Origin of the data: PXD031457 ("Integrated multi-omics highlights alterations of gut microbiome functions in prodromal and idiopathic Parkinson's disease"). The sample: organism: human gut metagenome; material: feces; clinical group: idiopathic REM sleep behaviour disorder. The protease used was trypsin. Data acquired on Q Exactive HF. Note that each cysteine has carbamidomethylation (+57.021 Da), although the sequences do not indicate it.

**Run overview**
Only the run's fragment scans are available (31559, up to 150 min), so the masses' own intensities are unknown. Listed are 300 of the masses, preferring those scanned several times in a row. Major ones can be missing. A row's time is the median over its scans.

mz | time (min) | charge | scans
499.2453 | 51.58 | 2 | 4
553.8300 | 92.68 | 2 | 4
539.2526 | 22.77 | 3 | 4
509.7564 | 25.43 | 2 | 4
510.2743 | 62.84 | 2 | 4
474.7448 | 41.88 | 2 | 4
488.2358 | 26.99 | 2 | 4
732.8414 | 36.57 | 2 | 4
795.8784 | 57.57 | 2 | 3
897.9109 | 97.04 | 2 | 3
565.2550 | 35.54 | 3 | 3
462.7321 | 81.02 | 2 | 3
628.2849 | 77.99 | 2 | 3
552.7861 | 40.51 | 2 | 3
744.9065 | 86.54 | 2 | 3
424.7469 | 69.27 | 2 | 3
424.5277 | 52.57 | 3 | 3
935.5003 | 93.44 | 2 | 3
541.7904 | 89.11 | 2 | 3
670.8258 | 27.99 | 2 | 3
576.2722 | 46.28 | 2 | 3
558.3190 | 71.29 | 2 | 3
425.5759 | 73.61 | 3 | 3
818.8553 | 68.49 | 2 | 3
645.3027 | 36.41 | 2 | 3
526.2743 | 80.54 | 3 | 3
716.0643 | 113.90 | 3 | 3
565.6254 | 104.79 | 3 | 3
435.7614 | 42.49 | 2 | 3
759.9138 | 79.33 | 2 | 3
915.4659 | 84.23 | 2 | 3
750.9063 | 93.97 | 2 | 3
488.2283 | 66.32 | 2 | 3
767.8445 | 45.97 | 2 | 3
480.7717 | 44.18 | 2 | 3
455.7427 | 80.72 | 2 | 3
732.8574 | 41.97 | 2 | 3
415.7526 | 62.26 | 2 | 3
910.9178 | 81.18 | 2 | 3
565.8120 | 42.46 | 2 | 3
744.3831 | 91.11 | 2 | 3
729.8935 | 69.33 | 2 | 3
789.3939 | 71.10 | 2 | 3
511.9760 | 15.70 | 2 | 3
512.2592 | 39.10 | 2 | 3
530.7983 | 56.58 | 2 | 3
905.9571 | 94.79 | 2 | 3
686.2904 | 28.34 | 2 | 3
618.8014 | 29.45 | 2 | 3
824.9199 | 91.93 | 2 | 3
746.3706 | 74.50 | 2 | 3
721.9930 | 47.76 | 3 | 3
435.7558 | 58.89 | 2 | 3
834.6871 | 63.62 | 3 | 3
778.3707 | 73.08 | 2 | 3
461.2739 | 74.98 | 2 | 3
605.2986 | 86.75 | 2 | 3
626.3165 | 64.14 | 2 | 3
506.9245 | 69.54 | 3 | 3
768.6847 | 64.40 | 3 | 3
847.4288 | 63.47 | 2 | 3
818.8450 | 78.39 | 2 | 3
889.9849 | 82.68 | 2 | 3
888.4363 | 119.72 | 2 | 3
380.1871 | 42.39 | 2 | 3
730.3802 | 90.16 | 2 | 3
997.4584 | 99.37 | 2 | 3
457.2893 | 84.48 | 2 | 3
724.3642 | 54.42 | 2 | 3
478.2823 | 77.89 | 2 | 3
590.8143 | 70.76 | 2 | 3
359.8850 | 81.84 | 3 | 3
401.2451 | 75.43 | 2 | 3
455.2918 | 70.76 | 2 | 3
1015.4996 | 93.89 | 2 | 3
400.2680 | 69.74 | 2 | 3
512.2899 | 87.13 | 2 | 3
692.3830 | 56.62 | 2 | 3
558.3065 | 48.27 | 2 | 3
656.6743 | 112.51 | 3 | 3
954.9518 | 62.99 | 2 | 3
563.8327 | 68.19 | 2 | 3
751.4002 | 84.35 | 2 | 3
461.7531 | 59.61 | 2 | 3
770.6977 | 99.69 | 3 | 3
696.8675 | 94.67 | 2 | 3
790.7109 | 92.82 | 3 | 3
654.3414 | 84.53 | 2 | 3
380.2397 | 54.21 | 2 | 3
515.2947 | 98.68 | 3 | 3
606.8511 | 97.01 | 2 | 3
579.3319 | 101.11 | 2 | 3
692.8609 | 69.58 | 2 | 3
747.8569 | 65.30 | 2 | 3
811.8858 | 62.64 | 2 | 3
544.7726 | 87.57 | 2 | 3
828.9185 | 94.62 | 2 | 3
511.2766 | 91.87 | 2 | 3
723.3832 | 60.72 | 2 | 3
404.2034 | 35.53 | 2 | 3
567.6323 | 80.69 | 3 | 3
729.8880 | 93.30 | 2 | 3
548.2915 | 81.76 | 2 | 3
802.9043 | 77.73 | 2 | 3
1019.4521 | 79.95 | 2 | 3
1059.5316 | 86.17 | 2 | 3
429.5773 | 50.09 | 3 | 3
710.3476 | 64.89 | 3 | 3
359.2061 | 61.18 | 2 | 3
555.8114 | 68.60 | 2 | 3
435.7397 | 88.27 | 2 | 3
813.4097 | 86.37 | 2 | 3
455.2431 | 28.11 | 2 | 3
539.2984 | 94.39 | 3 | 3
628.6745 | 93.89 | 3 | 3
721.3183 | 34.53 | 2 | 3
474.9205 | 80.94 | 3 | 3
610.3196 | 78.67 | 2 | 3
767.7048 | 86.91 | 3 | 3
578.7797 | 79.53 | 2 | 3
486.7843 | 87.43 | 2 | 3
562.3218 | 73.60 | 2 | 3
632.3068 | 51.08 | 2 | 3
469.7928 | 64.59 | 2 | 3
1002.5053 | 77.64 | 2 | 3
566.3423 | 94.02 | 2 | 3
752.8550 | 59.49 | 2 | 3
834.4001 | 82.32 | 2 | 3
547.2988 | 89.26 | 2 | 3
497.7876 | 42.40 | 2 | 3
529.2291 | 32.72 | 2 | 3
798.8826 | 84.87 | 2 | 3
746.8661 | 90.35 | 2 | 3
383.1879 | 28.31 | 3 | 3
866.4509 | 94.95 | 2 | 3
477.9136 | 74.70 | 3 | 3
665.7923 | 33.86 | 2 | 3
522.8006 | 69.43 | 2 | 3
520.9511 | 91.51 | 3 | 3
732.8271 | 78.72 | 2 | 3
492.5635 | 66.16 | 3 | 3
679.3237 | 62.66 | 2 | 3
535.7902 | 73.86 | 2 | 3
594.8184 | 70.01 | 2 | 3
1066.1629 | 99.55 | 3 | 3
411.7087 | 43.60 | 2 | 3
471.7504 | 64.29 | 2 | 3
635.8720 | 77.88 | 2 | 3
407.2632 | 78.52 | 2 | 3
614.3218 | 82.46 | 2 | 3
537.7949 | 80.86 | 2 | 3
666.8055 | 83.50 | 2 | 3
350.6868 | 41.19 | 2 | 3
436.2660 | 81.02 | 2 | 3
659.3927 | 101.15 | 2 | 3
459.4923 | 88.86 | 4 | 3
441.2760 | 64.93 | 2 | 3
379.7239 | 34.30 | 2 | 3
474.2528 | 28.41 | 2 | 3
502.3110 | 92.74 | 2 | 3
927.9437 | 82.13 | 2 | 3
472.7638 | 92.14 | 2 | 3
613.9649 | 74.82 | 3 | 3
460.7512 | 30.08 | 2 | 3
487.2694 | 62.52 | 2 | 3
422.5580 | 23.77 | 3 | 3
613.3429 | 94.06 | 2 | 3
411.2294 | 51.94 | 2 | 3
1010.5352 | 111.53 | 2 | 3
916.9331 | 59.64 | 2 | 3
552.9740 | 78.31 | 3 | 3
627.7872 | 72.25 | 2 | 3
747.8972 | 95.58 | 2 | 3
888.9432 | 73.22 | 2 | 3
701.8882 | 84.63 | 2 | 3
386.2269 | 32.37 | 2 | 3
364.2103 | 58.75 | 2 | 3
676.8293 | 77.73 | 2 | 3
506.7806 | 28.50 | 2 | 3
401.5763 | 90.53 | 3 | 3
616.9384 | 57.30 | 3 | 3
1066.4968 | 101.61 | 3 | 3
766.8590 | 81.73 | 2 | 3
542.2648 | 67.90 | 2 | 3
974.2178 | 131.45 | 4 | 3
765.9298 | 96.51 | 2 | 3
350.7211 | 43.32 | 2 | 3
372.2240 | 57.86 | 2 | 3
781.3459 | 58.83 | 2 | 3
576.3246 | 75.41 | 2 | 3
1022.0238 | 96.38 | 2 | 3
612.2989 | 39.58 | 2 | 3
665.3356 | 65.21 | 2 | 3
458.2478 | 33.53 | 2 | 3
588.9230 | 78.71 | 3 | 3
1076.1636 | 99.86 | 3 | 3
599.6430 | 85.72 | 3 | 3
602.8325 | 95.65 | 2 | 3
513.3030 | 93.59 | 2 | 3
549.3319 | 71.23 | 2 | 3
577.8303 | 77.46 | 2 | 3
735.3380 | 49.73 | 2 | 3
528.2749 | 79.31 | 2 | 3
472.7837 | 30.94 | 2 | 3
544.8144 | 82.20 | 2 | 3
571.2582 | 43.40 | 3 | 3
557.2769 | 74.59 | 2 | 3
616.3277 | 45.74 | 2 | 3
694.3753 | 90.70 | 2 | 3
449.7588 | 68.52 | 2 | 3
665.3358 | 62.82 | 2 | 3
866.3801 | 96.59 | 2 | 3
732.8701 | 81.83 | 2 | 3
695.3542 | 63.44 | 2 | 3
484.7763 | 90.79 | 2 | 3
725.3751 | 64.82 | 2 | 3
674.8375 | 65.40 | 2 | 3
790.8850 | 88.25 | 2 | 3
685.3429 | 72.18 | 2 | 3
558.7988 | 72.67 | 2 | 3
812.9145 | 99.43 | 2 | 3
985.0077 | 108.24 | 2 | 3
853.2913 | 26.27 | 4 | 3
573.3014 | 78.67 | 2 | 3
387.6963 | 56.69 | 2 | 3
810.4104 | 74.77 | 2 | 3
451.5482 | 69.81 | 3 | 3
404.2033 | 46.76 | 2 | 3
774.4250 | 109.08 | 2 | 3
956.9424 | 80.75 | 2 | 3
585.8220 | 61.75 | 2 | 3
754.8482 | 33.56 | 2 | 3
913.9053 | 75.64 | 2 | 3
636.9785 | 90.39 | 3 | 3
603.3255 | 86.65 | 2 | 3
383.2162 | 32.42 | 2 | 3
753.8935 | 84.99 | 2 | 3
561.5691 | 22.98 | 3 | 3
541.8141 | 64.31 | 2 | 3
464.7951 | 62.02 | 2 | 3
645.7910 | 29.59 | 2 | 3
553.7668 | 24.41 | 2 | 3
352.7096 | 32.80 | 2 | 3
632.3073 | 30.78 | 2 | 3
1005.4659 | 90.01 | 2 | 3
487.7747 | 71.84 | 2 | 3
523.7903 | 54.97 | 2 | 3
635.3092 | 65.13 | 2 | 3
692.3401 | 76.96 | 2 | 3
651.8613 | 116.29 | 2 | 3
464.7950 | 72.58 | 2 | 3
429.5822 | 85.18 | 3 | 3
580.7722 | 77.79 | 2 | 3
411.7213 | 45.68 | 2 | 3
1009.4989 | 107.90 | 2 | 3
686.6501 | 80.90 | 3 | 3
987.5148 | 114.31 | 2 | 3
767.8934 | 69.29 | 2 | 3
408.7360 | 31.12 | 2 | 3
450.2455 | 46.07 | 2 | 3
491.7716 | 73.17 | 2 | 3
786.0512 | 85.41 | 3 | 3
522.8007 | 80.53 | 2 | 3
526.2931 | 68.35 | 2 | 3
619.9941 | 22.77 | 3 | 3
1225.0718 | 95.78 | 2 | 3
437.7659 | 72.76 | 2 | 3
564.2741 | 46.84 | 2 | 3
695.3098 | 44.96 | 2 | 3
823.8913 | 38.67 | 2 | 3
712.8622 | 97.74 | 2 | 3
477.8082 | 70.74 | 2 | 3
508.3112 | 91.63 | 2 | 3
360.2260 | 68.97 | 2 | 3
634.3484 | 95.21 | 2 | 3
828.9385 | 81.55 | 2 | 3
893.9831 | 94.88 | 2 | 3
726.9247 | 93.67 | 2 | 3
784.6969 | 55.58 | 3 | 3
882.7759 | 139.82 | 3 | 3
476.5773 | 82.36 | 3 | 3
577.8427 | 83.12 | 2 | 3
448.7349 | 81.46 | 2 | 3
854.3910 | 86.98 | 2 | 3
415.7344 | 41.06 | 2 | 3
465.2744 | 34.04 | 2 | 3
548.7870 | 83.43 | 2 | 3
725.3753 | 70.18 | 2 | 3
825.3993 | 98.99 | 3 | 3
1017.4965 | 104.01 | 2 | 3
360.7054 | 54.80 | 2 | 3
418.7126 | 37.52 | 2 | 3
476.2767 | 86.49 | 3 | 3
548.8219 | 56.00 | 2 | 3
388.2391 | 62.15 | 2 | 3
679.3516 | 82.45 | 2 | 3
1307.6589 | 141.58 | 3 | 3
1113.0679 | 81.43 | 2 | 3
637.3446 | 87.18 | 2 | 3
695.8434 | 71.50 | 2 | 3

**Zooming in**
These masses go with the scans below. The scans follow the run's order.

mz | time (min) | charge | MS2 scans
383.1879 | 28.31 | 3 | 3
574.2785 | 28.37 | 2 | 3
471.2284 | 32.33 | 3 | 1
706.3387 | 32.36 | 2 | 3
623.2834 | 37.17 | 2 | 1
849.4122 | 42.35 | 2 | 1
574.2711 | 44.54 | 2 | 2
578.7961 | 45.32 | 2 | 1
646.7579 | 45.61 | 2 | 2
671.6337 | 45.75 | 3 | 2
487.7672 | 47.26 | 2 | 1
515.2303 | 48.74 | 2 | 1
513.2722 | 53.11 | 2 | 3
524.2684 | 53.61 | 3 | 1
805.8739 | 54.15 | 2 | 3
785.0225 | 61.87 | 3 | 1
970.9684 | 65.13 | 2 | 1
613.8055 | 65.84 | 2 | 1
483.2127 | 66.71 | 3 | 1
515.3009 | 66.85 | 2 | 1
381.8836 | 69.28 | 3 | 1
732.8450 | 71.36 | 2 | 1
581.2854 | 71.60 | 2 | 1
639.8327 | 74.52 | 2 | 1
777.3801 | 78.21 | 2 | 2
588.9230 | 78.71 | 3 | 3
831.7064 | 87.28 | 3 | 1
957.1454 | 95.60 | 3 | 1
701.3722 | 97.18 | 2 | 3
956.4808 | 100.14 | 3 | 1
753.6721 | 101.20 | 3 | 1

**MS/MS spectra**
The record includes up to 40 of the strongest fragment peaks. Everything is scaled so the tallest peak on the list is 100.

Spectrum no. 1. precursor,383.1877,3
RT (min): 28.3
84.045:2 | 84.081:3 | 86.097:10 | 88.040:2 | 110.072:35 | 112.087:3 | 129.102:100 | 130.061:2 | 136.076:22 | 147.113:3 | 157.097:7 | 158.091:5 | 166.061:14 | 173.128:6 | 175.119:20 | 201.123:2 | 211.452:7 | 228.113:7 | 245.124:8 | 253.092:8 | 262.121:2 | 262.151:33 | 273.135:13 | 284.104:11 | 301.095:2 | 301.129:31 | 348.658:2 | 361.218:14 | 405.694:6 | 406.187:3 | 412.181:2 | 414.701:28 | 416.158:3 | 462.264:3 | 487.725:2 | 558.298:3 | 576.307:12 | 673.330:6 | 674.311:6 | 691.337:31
Candidate peptides: {"GVYHDNTVSR": "near certain, 99%"}
Assignments: 88.04: imm. D, 110.07: imm. H, 112.09: imm. R-NH3, 129.10: a2, 136.08: imm. Y, 157.10: b2, 158.09: y1-NH3, 173.13: internal TV-CO, 175.12: y1, 201.12: internal TV, 245.12: y2-NH3, 253.09: internal HD, 262.15: y2, 273.14: internal YH-CO, 301.13: internal YH, 361.22: y3, 405.69: y7-H2O++, 406.19: y7-NH3++, 414.70: y7++, 416.16: internal YHD, 462.26: y4, 558.30: y5-H2O, 576.31: y5, 673.33: y6-H2O, 674.31: y6-NH3, 691.34: y6

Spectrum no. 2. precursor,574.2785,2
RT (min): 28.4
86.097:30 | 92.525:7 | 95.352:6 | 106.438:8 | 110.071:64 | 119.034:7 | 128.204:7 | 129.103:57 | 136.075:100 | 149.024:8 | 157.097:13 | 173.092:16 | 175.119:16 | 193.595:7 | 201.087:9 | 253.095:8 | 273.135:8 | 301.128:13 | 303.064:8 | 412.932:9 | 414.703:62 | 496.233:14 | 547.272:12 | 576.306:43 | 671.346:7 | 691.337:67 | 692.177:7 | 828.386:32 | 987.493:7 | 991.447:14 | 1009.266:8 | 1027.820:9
The same neutral mass as scan 1, in a different charge state and at about the same time. Recurring here: scan 1's b2, y1, y5, y6 and y7++.
Candidate peptides: {"GVYHDNTVSR": "near certain, 99%"}
Assignments: 110.07: imm. H, 129.10: a2, 136.08: imm. Y, 157.10: b2, 175.12: y1, 253.10: internal HD, 273.14: internal YH-CO, 301.13: internal YH, 414.70: y7++, 496.23: y8++, 576.31: y5, 691.34: y6, 828.39: y7, 991.45: y8

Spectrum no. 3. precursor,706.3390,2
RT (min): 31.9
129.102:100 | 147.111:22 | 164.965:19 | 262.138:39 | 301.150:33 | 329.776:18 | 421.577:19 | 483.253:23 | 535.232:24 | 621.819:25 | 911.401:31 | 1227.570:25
Candidate peptides: {"KGDTVYVNSGEDK": "very likely, 90%"}
Assignments: 129.10: y1-H2O, 147.11: y1, 262.14: y2, 301.15: b3, 483.25: b5-H2O, 535.23: y5, 911.40: y8

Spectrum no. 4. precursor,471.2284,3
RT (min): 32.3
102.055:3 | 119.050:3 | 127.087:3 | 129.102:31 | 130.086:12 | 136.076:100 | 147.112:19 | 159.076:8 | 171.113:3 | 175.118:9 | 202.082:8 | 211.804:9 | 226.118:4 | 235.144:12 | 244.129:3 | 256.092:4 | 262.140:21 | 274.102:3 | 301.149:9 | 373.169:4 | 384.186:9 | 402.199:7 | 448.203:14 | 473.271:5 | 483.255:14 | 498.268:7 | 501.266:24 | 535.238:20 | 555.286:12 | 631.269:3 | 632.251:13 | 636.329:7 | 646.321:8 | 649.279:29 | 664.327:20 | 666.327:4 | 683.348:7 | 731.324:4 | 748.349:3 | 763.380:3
Same neutral mass as scan 3, in a different charge state and at about the same time. Recurring here: that scan's b3, y1, y2 and y5.
Candidate peptides: {"KGDTVYVNSGEDK": "near certain, 99%"}
Assignments: 102.06: imm. E, 129.10: y1-H2O, 130.09: y1-NH3, 136.08: imm. Y, 147.11: y1, 202.08: internal NS, 244.13: y2-H2O, 256.09: internal GDT-H2O, 262.14: y2, 274.10: internal GDT, 301.15: b3, 373.17: y3-H2O, 384.19: b4-H2O, 402.20: b4, 448.20: y4, 473.27: a5, 483.26: b5-H2O, 501.27: b5, 535.24: y5, 631.27: y6-H2O, 632.25: y6-NH3, 646.32: b6-H2O, 649.28: y6, 664.33: b6, 731.32: y7-NH3, 748.35: y7

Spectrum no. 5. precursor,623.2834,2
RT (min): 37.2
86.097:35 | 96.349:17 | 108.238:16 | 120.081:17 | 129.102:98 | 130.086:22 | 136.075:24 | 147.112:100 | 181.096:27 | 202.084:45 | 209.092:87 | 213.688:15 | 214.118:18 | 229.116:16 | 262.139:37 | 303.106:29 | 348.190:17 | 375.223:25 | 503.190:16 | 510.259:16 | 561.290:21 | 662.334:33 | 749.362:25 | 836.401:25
Candidate peptides: {"[Gln->pyro-Glu]-QPSNSSTGELDK": "near certain, 99%"}
Assignments: 86.10: imm. L/I, 129.10: y1-H2O, 130.09: y1-NH3, 147.11: y1, 181.10: a2, 202.08: internal SN, 209.09: b2, 229.12: internal LD, 262.14: y2, 375.22: y3, 561.29: y5, 662.33: y6, 749.36: y7, 836.40: y8

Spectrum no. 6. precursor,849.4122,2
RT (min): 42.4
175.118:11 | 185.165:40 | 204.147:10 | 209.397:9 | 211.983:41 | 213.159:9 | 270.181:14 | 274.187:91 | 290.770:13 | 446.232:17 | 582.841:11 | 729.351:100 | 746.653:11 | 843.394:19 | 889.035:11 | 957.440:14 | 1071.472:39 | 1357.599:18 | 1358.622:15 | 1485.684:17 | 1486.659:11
Candidate peptides: {"VIGAGTQNNNPGEGDVR": "near certain, 99%"}
Assignments: 175.12: y1, 185.17: a2, 213.16: b2, 270.18: b3, 274.19: y2, 446.23: y4, 729.35: y7, 843.39: y8, 957.44: y9, 1071.47: y10, 1357.60: y13

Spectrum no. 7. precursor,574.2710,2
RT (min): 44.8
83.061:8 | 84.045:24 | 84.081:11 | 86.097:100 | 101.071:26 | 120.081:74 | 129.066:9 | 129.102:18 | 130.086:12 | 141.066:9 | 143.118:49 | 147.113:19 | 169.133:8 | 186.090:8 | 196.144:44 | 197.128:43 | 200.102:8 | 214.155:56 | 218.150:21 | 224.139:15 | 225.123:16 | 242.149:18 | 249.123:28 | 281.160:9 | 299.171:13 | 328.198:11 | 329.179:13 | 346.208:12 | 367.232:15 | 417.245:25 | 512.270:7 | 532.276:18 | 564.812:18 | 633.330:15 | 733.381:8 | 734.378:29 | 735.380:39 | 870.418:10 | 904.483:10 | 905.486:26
Candidate peptides: {"FEGSDVTYTK selected as M+1": "likely, 70%", "something unlisted": "long shot, 30%"}
Assignments: 84.05: imm. E-H2O, 84.08: imm. K-NH3, 120.08: imm. F, 129.10: y1-H2O, 130.09: y1-NH3, 147.11: y1, 249.12: a2, 512.27: y4, 870.42: y8

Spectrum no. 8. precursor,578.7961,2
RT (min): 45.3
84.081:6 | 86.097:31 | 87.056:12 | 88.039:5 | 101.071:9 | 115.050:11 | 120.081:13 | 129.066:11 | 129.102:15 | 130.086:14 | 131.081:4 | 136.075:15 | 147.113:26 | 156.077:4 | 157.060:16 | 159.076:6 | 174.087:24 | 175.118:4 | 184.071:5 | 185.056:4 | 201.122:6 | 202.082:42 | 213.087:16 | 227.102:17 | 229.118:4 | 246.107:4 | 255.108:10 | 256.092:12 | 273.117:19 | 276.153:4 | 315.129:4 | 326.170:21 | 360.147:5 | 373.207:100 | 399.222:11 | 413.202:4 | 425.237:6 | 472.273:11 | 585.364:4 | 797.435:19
Candidate peptides: {"NSASPDIVPEK": "near certain, 99%"}
Assignments: 84.08: imm. K-NH3, 86.10: imm. L/I, 87.06: a1, 88.04: imm. D, 129.10: y1-H2O, 130.09: y1-NH3, 131.08: internal SA-CO, 147.11: y1, 159.08: internal SA, 174.09: a2, 184.07: b2-H2O, 185.06: b2-NH3, 201.12: internal DI-CO, 202.08: b2, 213.09: internal PD, 227.10: internal PE, 229.12: internal DI, 246.11: internal SAS, 255.11: b3-H2O, 256.09: b3-NH3, 273.12: b3, 276.15: y2, 326.17: internal PDI, 360.15: b4, 373.21: y3, 399.22: y7++, 413.20: internal SPDI, 425.24: internal PDIV, 472.27: y4, 585.36: y5, 797.44: y7

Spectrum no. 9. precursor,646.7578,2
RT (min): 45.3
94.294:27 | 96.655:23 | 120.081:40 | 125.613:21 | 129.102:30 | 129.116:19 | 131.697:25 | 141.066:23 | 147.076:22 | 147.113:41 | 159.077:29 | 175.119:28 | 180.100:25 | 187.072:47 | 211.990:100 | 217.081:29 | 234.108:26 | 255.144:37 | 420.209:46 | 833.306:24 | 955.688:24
Candidate peptides: no reliable match

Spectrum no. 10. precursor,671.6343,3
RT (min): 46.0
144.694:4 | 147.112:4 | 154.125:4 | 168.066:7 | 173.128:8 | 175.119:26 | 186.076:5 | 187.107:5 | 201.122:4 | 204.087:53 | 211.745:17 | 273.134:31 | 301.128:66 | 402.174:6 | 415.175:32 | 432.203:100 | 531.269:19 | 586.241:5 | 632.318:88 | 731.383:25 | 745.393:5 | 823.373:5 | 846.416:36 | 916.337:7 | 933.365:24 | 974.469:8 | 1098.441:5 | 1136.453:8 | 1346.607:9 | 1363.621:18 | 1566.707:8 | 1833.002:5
Candidate peptides: unknown

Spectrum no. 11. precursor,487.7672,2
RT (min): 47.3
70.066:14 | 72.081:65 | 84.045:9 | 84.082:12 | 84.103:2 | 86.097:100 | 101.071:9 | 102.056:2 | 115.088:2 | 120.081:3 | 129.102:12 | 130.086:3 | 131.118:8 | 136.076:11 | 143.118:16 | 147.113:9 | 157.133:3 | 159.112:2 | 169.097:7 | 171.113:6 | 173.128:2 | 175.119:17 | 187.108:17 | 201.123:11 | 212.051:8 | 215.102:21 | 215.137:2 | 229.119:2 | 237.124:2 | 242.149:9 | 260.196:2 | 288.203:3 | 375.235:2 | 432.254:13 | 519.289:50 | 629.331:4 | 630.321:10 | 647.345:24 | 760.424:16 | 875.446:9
Candidate peptides: {"VDLQSGSIR": "near certain, 99%"}
Assignments: 72.08: imm. V, 84.05: imm. Q-NH3, 86.10: imm. L/I, 101.07: imm. Q, 173.13: internal SI-CO, 175.12: y1, 187.11: a2, 201.12: internal SI, 215.10: b2, 229.12: internal DL, 242.15: internal LQ, 288.20: y2, 375.24: y3, 432.25: y4, 519.29: y5, 629.33: y6-H2O, 630.32: y6-NH3, 647.35: y6, 760.42: y7

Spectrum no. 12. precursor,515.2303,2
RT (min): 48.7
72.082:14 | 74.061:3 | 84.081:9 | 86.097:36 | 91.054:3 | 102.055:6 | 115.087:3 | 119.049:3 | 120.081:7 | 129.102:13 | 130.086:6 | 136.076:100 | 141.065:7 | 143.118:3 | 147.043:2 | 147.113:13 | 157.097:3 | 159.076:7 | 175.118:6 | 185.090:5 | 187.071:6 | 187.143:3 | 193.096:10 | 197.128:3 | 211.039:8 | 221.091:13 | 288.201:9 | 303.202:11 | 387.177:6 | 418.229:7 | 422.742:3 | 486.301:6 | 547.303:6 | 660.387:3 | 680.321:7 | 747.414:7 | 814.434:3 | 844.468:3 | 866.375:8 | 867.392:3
Candidate peptides: {"YGEFDDGVK": "near certain, 99%"}
Assignments: 72.08: imm. V, 84.08: imm. K-NH3, 102.06: imm. E, 120.08: imm. F, 129.10: y1-H2O, 130.09: y1-NH3, 136.08: imm. Y, 147.11: y1, 157.10: internal GV, 159.08: internal GE-CO, 187.07: internal GE, 193.10: a2, 221.09: b2, 303.20: y3, 418.23: y4, 680.32: y6

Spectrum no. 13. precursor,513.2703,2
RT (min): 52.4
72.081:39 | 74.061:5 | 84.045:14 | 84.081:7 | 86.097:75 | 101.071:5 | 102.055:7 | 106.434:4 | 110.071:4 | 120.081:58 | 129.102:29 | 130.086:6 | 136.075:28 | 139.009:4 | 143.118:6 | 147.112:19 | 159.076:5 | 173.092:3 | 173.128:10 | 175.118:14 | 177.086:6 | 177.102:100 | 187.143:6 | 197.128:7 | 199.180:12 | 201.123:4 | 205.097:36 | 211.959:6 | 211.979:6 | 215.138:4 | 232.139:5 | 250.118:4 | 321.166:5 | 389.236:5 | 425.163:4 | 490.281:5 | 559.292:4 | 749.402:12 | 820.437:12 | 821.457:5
Candidate peptides: not identified

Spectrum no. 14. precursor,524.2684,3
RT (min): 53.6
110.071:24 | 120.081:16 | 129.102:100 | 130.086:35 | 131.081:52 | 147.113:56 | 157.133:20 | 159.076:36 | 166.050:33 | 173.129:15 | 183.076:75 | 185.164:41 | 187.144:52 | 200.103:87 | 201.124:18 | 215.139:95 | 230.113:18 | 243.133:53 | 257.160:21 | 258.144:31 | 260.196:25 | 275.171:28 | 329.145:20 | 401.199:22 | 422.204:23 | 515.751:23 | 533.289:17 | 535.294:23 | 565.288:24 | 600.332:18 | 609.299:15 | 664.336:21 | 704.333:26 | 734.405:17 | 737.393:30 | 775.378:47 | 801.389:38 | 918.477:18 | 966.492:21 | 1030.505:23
Candidate peptides: {"AQELVTQHEIM[Oxidation]QK": "near certain, 99%"}
Assignments: 110.07: imm. H, 129.10: y1-H2O, 130.09: y1-NH3, 147.11: y1, 173.13: internal VT-CO, 183.08: b2-NH3, 200.10: b2, 201.12: internal VT, 215.14: internal EL-CO, 230.11: internal TQ, 243.13: internal EL, 257.16: y2-H2O, 258.14: y2-NH3, 275.17: y2, 329.15: b3, 401.20: y6++, 422.20: y3, 515.75: y8++, 533.29: y9-CH4SO++, 535.29: y4, 565.29: y9++, 600.33: y5-CH4SO, 664.34: y5, 704.33: b12-NH3++, 737.39: y6-CH4SO, 801.39: y6, 966.49: y8-CH4SO, 1030.51: y8

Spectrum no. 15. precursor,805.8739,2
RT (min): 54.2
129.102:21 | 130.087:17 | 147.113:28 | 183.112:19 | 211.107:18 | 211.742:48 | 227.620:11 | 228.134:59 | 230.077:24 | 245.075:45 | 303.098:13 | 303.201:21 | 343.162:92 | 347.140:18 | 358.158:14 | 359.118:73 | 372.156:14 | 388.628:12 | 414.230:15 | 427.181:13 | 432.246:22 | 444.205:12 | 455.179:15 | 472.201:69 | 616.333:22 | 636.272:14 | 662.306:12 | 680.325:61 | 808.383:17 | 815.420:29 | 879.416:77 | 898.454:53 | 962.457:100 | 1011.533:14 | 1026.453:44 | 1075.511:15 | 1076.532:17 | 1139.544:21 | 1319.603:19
Candidate peptides: {"INDEIM[Oxidation]AQTM[Oxidation]EGVK": "near certain, 99%"}
Assignments: 129.10: y1-H2O, 130.09: y1-NH3, 147.11: y1, 211.11: b2-NH3, 228.13: b2, 230.08: internal ND, 245.08: internal DE, 303.20: y3, 343.16: b3, 358.16: internal DEI, 359.12: internal NDE, 414.23: y4-H2O, 432.25: y4, 444.21: a4, 455.18: b4-NH3, 472.20: b4, 662.31: y6-H2O, 680.33: y6, 808.38: y7, 815.42: y8-CH4SO, 879.42: y8, 962.46: y9-CH4SO, 1026.45: y9, 1139.54: y10, 1319.60: y12-CH4SO

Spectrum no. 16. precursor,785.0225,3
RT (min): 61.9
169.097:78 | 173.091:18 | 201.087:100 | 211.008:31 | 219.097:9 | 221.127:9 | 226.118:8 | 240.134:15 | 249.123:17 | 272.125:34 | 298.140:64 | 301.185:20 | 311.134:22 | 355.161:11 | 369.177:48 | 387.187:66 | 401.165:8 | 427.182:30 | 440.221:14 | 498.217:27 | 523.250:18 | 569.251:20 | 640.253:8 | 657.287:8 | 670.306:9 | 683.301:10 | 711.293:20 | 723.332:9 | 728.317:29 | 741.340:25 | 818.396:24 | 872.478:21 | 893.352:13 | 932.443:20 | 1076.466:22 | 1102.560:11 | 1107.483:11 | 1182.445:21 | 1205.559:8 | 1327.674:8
Candidate peptides: {"AEAEAANAPAEEAPAAEATEAPAEA selected as M+1": "very likely, 90%"}
Assignments: 169.10: internal AP, 173.09: a2, 201.09: b2, 219.10: y2, 240.13: internal APA, 272.13: b3, 298.14: internal PAE, 369.18: y4-H2O, 387.19: y4, 401.17: b4, 427.18: internal PAEE, 498.22: internal PAEEA, 569.25: y6-H2O, 640.25: b7-NH3, 657.29: b7, 670.31: y7-H2O, 711.29: b8-NH3, 728.32: b8, 741.34: y8-H2O

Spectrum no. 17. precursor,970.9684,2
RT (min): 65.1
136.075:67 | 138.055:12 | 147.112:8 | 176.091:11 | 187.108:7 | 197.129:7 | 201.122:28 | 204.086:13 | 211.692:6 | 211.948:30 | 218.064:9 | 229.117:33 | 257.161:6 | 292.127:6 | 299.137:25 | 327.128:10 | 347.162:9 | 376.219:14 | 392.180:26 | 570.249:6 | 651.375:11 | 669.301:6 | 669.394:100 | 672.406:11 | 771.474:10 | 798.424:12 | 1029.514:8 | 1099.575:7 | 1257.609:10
Candidate peptides: {"DIYYQGTATEEPPVTQK selected as M+1": "near certain, 99%"}
Assignments: 136.08: imm. Y, 147.11: y1, 197.13: internal PV, 201.12: a2, 229.12: b2, 257.16: y2-H2O, 292.13: internal YQ, 376.22: y3, 392.18: b3, 651.38: y6-H2O, 669.39: y6, 798.42: y7, 1099.58: y10, 1257.61: y12

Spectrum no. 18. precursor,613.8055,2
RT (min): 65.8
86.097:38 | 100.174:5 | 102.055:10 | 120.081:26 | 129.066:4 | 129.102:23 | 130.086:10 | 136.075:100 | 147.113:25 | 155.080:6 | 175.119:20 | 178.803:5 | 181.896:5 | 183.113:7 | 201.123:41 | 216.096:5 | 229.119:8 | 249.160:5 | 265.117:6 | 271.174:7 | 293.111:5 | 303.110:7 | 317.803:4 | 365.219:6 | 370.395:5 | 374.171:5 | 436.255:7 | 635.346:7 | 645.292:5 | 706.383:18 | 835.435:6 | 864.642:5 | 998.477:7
Candidate peptides: {"EVYEAAQAFAK": "near certain, 99%"}
Assignments: 102.06: a1, 120.08: imm. F, 129.10: y1-H2O, 130.09: y1-NH3, 136.08: imm. Y, 147.11: y1, 201.12: a2, 229.12: b2, 265.12: internal YE-CO, 293.11: internal YE, 365.22: y3, 374.17: b3-H2O, 436.26: y4, 635.35: y6, 645.29: b6-H2O, 706.38: y7, 835.44: y8, 998.48: y9

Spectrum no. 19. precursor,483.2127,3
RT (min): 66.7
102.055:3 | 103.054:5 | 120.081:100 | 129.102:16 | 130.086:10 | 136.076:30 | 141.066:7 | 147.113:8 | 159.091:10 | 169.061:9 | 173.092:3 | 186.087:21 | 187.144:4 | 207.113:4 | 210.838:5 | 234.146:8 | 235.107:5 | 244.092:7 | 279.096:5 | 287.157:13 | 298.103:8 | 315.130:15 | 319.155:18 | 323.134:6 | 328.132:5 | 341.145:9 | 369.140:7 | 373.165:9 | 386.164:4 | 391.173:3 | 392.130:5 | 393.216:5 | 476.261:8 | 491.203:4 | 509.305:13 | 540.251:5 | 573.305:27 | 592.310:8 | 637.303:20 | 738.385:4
Candidate peptides: {"ANEAYDFPM[Oxidation]M[Oxidation]VK": "near certain, 99%"}
Assignments: 102.06: imm. E, 120.08: imm. F, 129.10: y1-H2O, 130.09: y1-NH3, 136.08: imm. Y, 147.11: y1, 169.06: b2-NH3, 186.09: b2, 207.11: internal AY-CO, 235.11: internal AY, 244.09: internal NE, 279.10: internal YD, 287.16: y5-CH4SO++, 298.10: b3-NH3, 315.13: b3, 319.16: y5++, 369.14: b4-NH3, 386.16: b4, 392.13: internal PM[Oxidation]M[Oxidation], 393.22: y3, 540.25: y4, 573.31: y5-CH4SO, 637.30: y5

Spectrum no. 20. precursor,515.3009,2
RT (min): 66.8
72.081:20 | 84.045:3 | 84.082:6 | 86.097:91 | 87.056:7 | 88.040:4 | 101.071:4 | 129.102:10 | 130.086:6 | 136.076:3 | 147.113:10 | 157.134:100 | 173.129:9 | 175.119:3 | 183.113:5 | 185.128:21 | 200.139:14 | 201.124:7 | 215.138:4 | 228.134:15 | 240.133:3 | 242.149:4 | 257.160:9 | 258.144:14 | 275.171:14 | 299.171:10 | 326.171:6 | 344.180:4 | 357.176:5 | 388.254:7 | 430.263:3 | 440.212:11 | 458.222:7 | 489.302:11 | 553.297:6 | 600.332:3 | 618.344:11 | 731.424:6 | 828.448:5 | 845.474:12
Candidate peptides: {"AINLETIQK": "near certain, 99%"}
Assignments: 84.05: imm. E-H2O, 84.08: imm. K-NH3, 86.10: imm. L/I, 87.06: imm. N, 101.07: imm. Q, 129.10: y1-H2O, 130.09: y1-NH3, 147.11: y1, 157.13: a2, 185.13: b2, 200.14: internal IN-CO, 215.14: internal TI, 228.13: internal IN, 242.15: internal IQ, 257.16: y2-H2O, 258.14: y2-NH3, 275.17: y2, 299.17: b3, 326.17: internal LET-H2O, 344.18: internal LET, 357.18: internal NLE, 388.25: y3, 458.22: internal NLET, 489.30: y4, 600.33: y5-H2O, 618.34: y5, 731.42: y6, 828.45: y7-NH3, 845.47: y7

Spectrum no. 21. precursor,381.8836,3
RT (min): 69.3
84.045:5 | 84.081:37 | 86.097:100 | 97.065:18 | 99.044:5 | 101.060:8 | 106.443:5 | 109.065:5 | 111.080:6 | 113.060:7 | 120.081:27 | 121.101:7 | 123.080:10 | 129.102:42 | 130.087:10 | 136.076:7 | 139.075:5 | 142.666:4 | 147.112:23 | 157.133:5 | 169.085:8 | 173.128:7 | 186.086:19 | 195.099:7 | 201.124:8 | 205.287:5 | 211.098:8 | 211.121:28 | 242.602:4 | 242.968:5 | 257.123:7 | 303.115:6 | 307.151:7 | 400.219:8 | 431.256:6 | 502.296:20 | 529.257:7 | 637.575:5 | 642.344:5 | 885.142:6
Candidate peptides: {"KGVDELANAVK": "near certain, 99%"}
Assignments: 84.05: imm. E-H2O, 84.08: imm. K-NH3, 86.10: imm. L/I, 129.10: y1-H2O, 130.09: y1-NH3, 147.11: y1, 257.12: internal ANA, 400.22: b4, 431.26: y4, 502.30: y5, 529.26: b5, 642.34: b6

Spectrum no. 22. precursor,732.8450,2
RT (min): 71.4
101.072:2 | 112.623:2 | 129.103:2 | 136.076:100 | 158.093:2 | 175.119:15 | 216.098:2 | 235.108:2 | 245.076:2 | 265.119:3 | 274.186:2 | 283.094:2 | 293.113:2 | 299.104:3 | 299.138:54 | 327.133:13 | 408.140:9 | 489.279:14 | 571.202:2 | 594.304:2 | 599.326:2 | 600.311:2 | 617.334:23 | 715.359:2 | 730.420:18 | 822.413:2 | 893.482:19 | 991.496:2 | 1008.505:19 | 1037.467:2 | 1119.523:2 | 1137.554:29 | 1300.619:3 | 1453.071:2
Candidate peptides: {"YYEDYIQSQVR selected as M+1": "near certain, 99%"}
Assignments: 101.07: imm. Q, 136.08: imm. Y, 158.09: y1-NH3, 175.12: y1, 216.10: internal QS, 245.08: internal ED, 265.12: internal YE-CO, 274.19: y2, 293.11: internal YE, 299.14: a2, 327.13: b2, 408.14: internal YED, 489.28: y4, 571.20: b4, 599.33: y5-H2O, 600.31: y5-NH3, 617.33: y5, 730.42: y6, 893.48: y7, 991.50: y8-NH3, 1008.51: y8, 1137.55: y9, 1300.62: y10

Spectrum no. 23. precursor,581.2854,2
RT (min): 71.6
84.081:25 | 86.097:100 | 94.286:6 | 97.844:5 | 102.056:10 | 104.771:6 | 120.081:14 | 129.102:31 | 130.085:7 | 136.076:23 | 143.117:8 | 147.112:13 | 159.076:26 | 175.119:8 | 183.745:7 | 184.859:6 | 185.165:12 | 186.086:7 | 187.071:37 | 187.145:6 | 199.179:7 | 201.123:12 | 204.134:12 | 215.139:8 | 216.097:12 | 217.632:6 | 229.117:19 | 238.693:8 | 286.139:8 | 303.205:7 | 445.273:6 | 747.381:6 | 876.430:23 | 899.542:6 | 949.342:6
Candidate peptides: {"DAVEDLESVGK": "very likely, 90%"}
Assignments: 84.08: imm. K-NH3, 86.10: imm. L/I, 102.06: imm. E, 129.10: y1-H2O, 130.09: y1-NH3, 147.11: y1, 159.08: a2, 187.07: b2, 201.12: internal VE-CO, 204.13: y2, 229.12: internal VE, 286.14: b3, 303.21: y3, 747.38: y7, 876.43: y8

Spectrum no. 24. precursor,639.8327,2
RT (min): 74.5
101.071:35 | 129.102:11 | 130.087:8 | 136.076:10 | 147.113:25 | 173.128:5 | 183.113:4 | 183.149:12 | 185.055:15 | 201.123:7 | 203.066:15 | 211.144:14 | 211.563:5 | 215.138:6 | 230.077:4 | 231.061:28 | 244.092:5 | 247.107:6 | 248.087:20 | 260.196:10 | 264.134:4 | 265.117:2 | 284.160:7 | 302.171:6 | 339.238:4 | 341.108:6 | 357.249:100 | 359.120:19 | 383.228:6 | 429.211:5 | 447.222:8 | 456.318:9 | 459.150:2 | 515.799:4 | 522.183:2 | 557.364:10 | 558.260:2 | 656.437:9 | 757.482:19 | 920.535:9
Candidate peptides: {"DDQYTVTVPLK": "near certain, 99%"}
Assignments: 101.07: imm. Q, 129.10: y1-H2O, 130.09: y1-NH3, 136.08: imm. Y, 147.11: y1, 173.13: internal TV-CO, 183.11: internal TV-H2O, 183.15: internal PL-CO, 201.12: internal TV, 203.07: a2, 211.14: internal PL, 231.06: b2, 244.09: internal DQ, 247.11: internal YT-H2O, 260.20: y2, 265.12: internal YT, 284.16: internal TVT-H2O, 302.17: internal TVT, 339.24: y3-H2O, 341.11: b3-H2O, 357.25: y3, 359.12: b3, 456.32: y4, 515.80: y9-H2O++, 522.18: b4, 557.36: y5, 656.44: y6, 757.48: y7, 920.54: y8

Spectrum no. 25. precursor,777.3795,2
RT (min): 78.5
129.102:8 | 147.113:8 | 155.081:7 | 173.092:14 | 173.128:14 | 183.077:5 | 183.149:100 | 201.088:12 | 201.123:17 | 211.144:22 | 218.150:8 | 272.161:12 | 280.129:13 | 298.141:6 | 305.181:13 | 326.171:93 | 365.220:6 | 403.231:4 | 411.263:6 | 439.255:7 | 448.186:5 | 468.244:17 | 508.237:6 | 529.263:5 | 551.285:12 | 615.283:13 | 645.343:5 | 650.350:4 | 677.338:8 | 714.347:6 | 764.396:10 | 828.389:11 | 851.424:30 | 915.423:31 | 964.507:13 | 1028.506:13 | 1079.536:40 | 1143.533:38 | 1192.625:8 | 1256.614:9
Candidate peptides: {"EAPIDLSNVM[Oxidation]YSAK": "near certain, 99%"}
Assignments: 129.10: y1-H2O, 147.11: y1, 173.09: a2, 183.08: b2-H2O, 201.09: b2, 201.12: y2-NH3, 218.15: y2, 280.13: b3-H2O, 298.14: b3, 305.18: y3, 326.17: internal PID, 439.26: internal PIDL, 448.19: internal SNVM[Oxidation], 468.24: y4, 508.24: b5-H2O, 551.29: y5-CH4SO, 615.28: y5, 645.34: y12-CH4SO++, 650.35: y6-CH4SO, 677.34: y12++, 714.35: y6, 764.40: y7-CH4SO, 828.39: y7, 851.42: y8-CH4SO, 915.42: y8, 964.51: y9-CH4SO, 1028.51: y9, 1079.54: y10-CH4SO, 1143.53: y10, 1192.63: y11-CH4SO, 1256.61: y11

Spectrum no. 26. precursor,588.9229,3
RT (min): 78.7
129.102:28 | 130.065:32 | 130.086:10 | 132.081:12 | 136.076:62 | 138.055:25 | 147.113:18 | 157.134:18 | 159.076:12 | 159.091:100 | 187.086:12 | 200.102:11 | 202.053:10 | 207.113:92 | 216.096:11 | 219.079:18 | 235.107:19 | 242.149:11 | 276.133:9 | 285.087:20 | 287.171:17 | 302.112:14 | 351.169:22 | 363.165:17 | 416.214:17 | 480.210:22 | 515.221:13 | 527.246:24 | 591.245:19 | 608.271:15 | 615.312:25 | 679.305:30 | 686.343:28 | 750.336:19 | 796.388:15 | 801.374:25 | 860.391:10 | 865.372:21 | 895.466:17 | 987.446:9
Candidate peptides: {"SFQSTYWDAAQEGM[Oxidation]K": "near certain, 99%"}
Assignments: 129.10: y1-H2O, 130.09: y1-NH3, 136.08: imm. Y, 147.11: y1, 159.09: imm. W, 200.10: internal AQ, 207.11: a2, 216.10: internal QS, 235.11: b2, 276.13: internal FQ, 287.17: y3-CH4SO, 302.11: internal WD, 351.17: y3, 363.17: b3, 416.21: y4-CH4SO, 480.21: y4, 591.25: y5-NH3, 608.27: y5, 615.31: y6-CH4SO, 679.31: y6, 686.34: y7-CH4SO, 750.34: y7, 801.37: y8-CH4SO, 865.37: y8, 987.45: y9-CH4SO

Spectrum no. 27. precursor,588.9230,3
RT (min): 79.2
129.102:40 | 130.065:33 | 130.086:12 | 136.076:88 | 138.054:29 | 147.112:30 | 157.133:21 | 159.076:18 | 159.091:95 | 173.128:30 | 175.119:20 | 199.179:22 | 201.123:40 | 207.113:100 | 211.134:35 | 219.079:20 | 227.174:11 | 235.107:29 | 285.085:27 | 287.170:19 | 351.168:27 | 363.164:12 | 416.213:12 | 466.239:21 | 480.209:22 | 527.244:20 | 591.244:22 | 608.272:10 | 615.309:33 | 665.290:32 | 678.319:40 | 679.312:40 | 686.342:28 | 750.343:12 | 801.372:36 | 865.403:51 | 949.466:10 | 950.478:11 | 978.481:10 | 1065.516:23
Same precursor as scan 26. Shared peaks include scan 26's b2, b3, y1, y3, y4, y5, y6 and y7.
Candidate peptides: {"SFQSTYWDAAQEGM[Oxidation]K": "near certain, 99%"}
Assignments: 129.10: y1-H2O, 130.09: y1-NH3, 136.08: imm. Y, 147.11: y1, 159.09: imm. W, 207.11: a2, 235.11: b2, 287.17: y3-CH4SO, 351.17: y3, 363.16: b3, 416.21: y4-CH4SO, 480.21: y4, 591.24: y5-NH3, 608.27: y5, 615.31: y6-CH4SO, 679.31: y6, 686.34: y7-CH4SO, 750.34: y7, 801.37: y8-CH4SO

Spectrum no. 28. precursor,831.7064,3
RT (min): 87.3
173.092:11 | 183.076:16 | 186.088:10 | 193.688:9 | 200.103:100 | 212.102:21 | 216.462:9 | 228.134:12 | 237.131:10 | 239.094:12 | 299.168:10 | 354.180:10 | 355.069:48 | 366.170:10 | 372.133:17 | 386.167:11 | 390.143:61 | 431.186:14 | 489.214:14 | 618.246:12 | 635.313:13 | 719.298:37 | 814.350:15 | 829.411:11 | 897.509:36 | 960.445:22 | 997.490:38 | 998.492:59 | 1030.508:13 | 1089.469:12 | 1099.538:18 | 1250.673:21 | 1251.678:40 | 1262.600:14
Candidate peptides: {"ASSNAEDGVSSVQTAEGALTEVHSM[Oxidation]": "very likely, 90%"}
Assignments: 372.13: y3-H2O, 390.14: y3, 431.19: b5, 489.21: y4, 618.25: y5, 719.30: y6, 960.45: y9, 1089.47: y10

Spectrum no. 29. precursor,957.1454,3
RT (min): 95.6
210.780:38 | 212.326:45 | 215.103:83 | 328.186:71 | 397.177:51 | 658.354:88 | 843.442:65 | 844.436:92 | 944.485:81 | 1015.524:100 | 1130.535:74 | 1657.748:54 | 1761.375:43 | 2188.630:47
Candidate peptides: {"DVIAN[Deamidated]ADGQVIIGEVNQDATGQNIQQR selected as M+2": "toss-up, 40%", "DVIANADGQVIIGEVN[Deamidated]QDATGQNIQQR selected as M+2": "long shot, 30%", "DVIANADGQ[Deamidated]VIIGEVNQDATGQNIQQR selected as M+2": "long shot, 10%", "DVIANADGQVIIGEVNQ[Deamidated]DATGQNIQQR selected as M+2": "long shot, 5%"}
Assignments (first sequence): 215.10: b2, 328.19: b3, 658.35: y5, 843.44: y7, 944.49: y8, 1015.52: y9, 1130.54: y10

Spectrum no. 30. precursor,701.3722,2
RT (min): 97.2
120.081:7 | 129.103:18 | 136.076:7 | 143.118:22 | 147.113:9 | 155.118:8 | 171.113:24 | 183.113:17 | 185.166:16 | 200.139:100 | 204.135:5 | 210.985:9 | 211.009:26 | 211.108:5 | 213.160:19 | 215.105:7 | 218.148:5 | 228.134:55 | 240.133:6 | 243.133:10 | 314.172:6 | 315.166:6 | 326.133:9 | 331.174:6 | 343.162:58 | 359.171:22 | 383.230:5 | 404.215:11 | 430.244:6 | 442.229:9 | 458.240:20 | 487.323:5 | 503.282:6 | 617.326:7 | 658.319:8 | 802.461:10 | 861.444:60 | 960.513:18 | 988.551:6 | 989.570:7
Candidate peptides: {"NIDVVPFNVAEGK": "near certain, 99%"}
Assignments: 120.08: imm. F, 129.10: y1-H2O, 143.12: internal VA-CO, 147.11: y1, 171.11: internal VA, 200.14: a2, 204.14: y2, 211.11: b2-NH3, 215.11: internal DV, 228.13: b2, 314.17: internal DVV, 315.17: a3, 326.13: b3-NH3, 343.16: b3, 359.17: internal PFN, 404.22: y4, 442.23: b4, 458.24: internal VPFN, 503.28: y5, 617.33: y6, 658.32: internal PFNVAE, 861.44: y8, 960.51: y9

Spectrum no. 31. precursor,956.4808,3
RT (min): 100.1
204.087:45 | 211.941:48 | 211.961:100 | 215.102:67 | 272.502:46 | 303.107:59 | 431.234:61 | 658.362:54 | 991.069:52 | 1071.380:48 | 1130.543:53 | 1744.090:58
Candidate peptides: {"DVIANADGQVIIGEVNQDATGQNIQQR selected as M+1": "long shot, 30%", "DVVANAEGQVIIGEVNQDATGQNIQQR selected as M+1": "long shot, 30%", "something unlisted": "toss-up, 40%"}
Another sequence also explains some of the peaks.
Assignments (first sequence): 215.10: b2, 431.23: y3, 658.36: y5, 1130.54: y10

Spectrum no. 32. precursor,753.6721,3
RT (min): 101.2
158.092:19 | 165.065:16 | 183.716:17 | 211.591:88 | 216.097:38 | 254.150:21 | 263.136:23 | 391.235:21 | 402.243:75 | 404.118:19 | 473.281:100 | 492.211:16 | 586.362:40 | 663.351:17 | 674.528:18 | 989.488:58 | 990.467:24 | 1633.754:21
Candidate peptides: {"SQFEASGDFDSVDCQIAGLGR": "very likely, 90%"}
Assignments: 158.09: y1-NH3, 216.10: b2, 402.24: y4, 473.28: y5, 492.21: b4, 586.36: y6, 989.49: y9

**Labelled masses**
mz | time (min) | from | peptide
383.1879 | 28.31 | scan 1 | GVYHDNTVSR
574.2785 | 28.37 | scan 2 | GVYHDNTVSR
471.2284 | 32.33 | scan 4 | KGDTVYVNSGEDK
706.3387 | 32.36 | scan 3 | KGDTVYVNSGEDK
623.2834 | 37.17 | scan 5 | [Gln->pyro-Glu]-QPSNSSTGELDK
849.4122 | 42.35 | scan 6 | VIGAGTQNNNPGEGDVR
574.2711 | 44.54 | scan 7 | FEGSDVTYTK selected as M+1 (uncertain)
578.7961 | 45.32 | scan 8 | NSASPDIVPEK
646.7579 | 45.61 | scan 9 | unassigned
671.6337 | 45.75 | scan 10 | unassigned
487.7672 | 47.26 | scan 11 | VDLQSGSIR
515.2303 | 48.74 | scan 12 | YGEFDDGVK
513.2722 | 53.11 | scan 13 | unassigned
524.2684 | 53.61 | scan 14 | AQELVTQHEIM[Oxidation]QK
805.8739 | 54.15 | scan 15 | INDEIM[Oxidation]AQTM[Oxidation]EGVK
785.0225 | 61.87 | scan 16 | AEAEAANAPAEEAPAAEATEAPAEA selected as M+1
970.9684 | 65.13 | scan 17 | DIYYQGTATEEPPVTQK selected as M+1
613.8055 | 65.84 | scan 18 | EVYEAAQAFAK
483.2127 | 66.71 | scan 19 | ANEAYDFPM[Oxidation]M[Oxidation]VK
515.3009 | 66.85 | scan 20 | AINLETIQK
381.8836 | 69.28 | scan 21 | KGVDELANAVK
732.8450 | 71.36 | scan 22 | YYEDYIQSQVR selected as M+1
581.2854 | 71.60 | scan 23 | DAVEDLESVGK
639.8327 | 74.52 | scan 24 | DDQYTVTVPLK
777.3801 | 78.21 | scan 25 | EAPIDLSNVM[Oxidation]YSAK
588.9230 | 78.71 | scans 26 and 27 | SFQSTYWDAAQEGM[Oxidation]K
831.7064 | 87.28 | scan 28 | ASSNAEDGVSSVQTAEGALTEVHSM[Oxidation]
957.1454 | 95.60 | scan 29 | DVIAN[Deamidated]ADGQVIIGEVNQDATGQNIQQR selected as M+2 (uncertain)
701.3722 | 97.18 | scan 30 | NIDVVPFNVAEGK
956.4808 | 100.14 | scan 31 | DVIANADGQVIIGEVNQDATGQNIQQR selected as M+1 (only a guess)
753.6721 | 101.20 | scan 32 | SQFEASGDFDSVDCQIAGLGR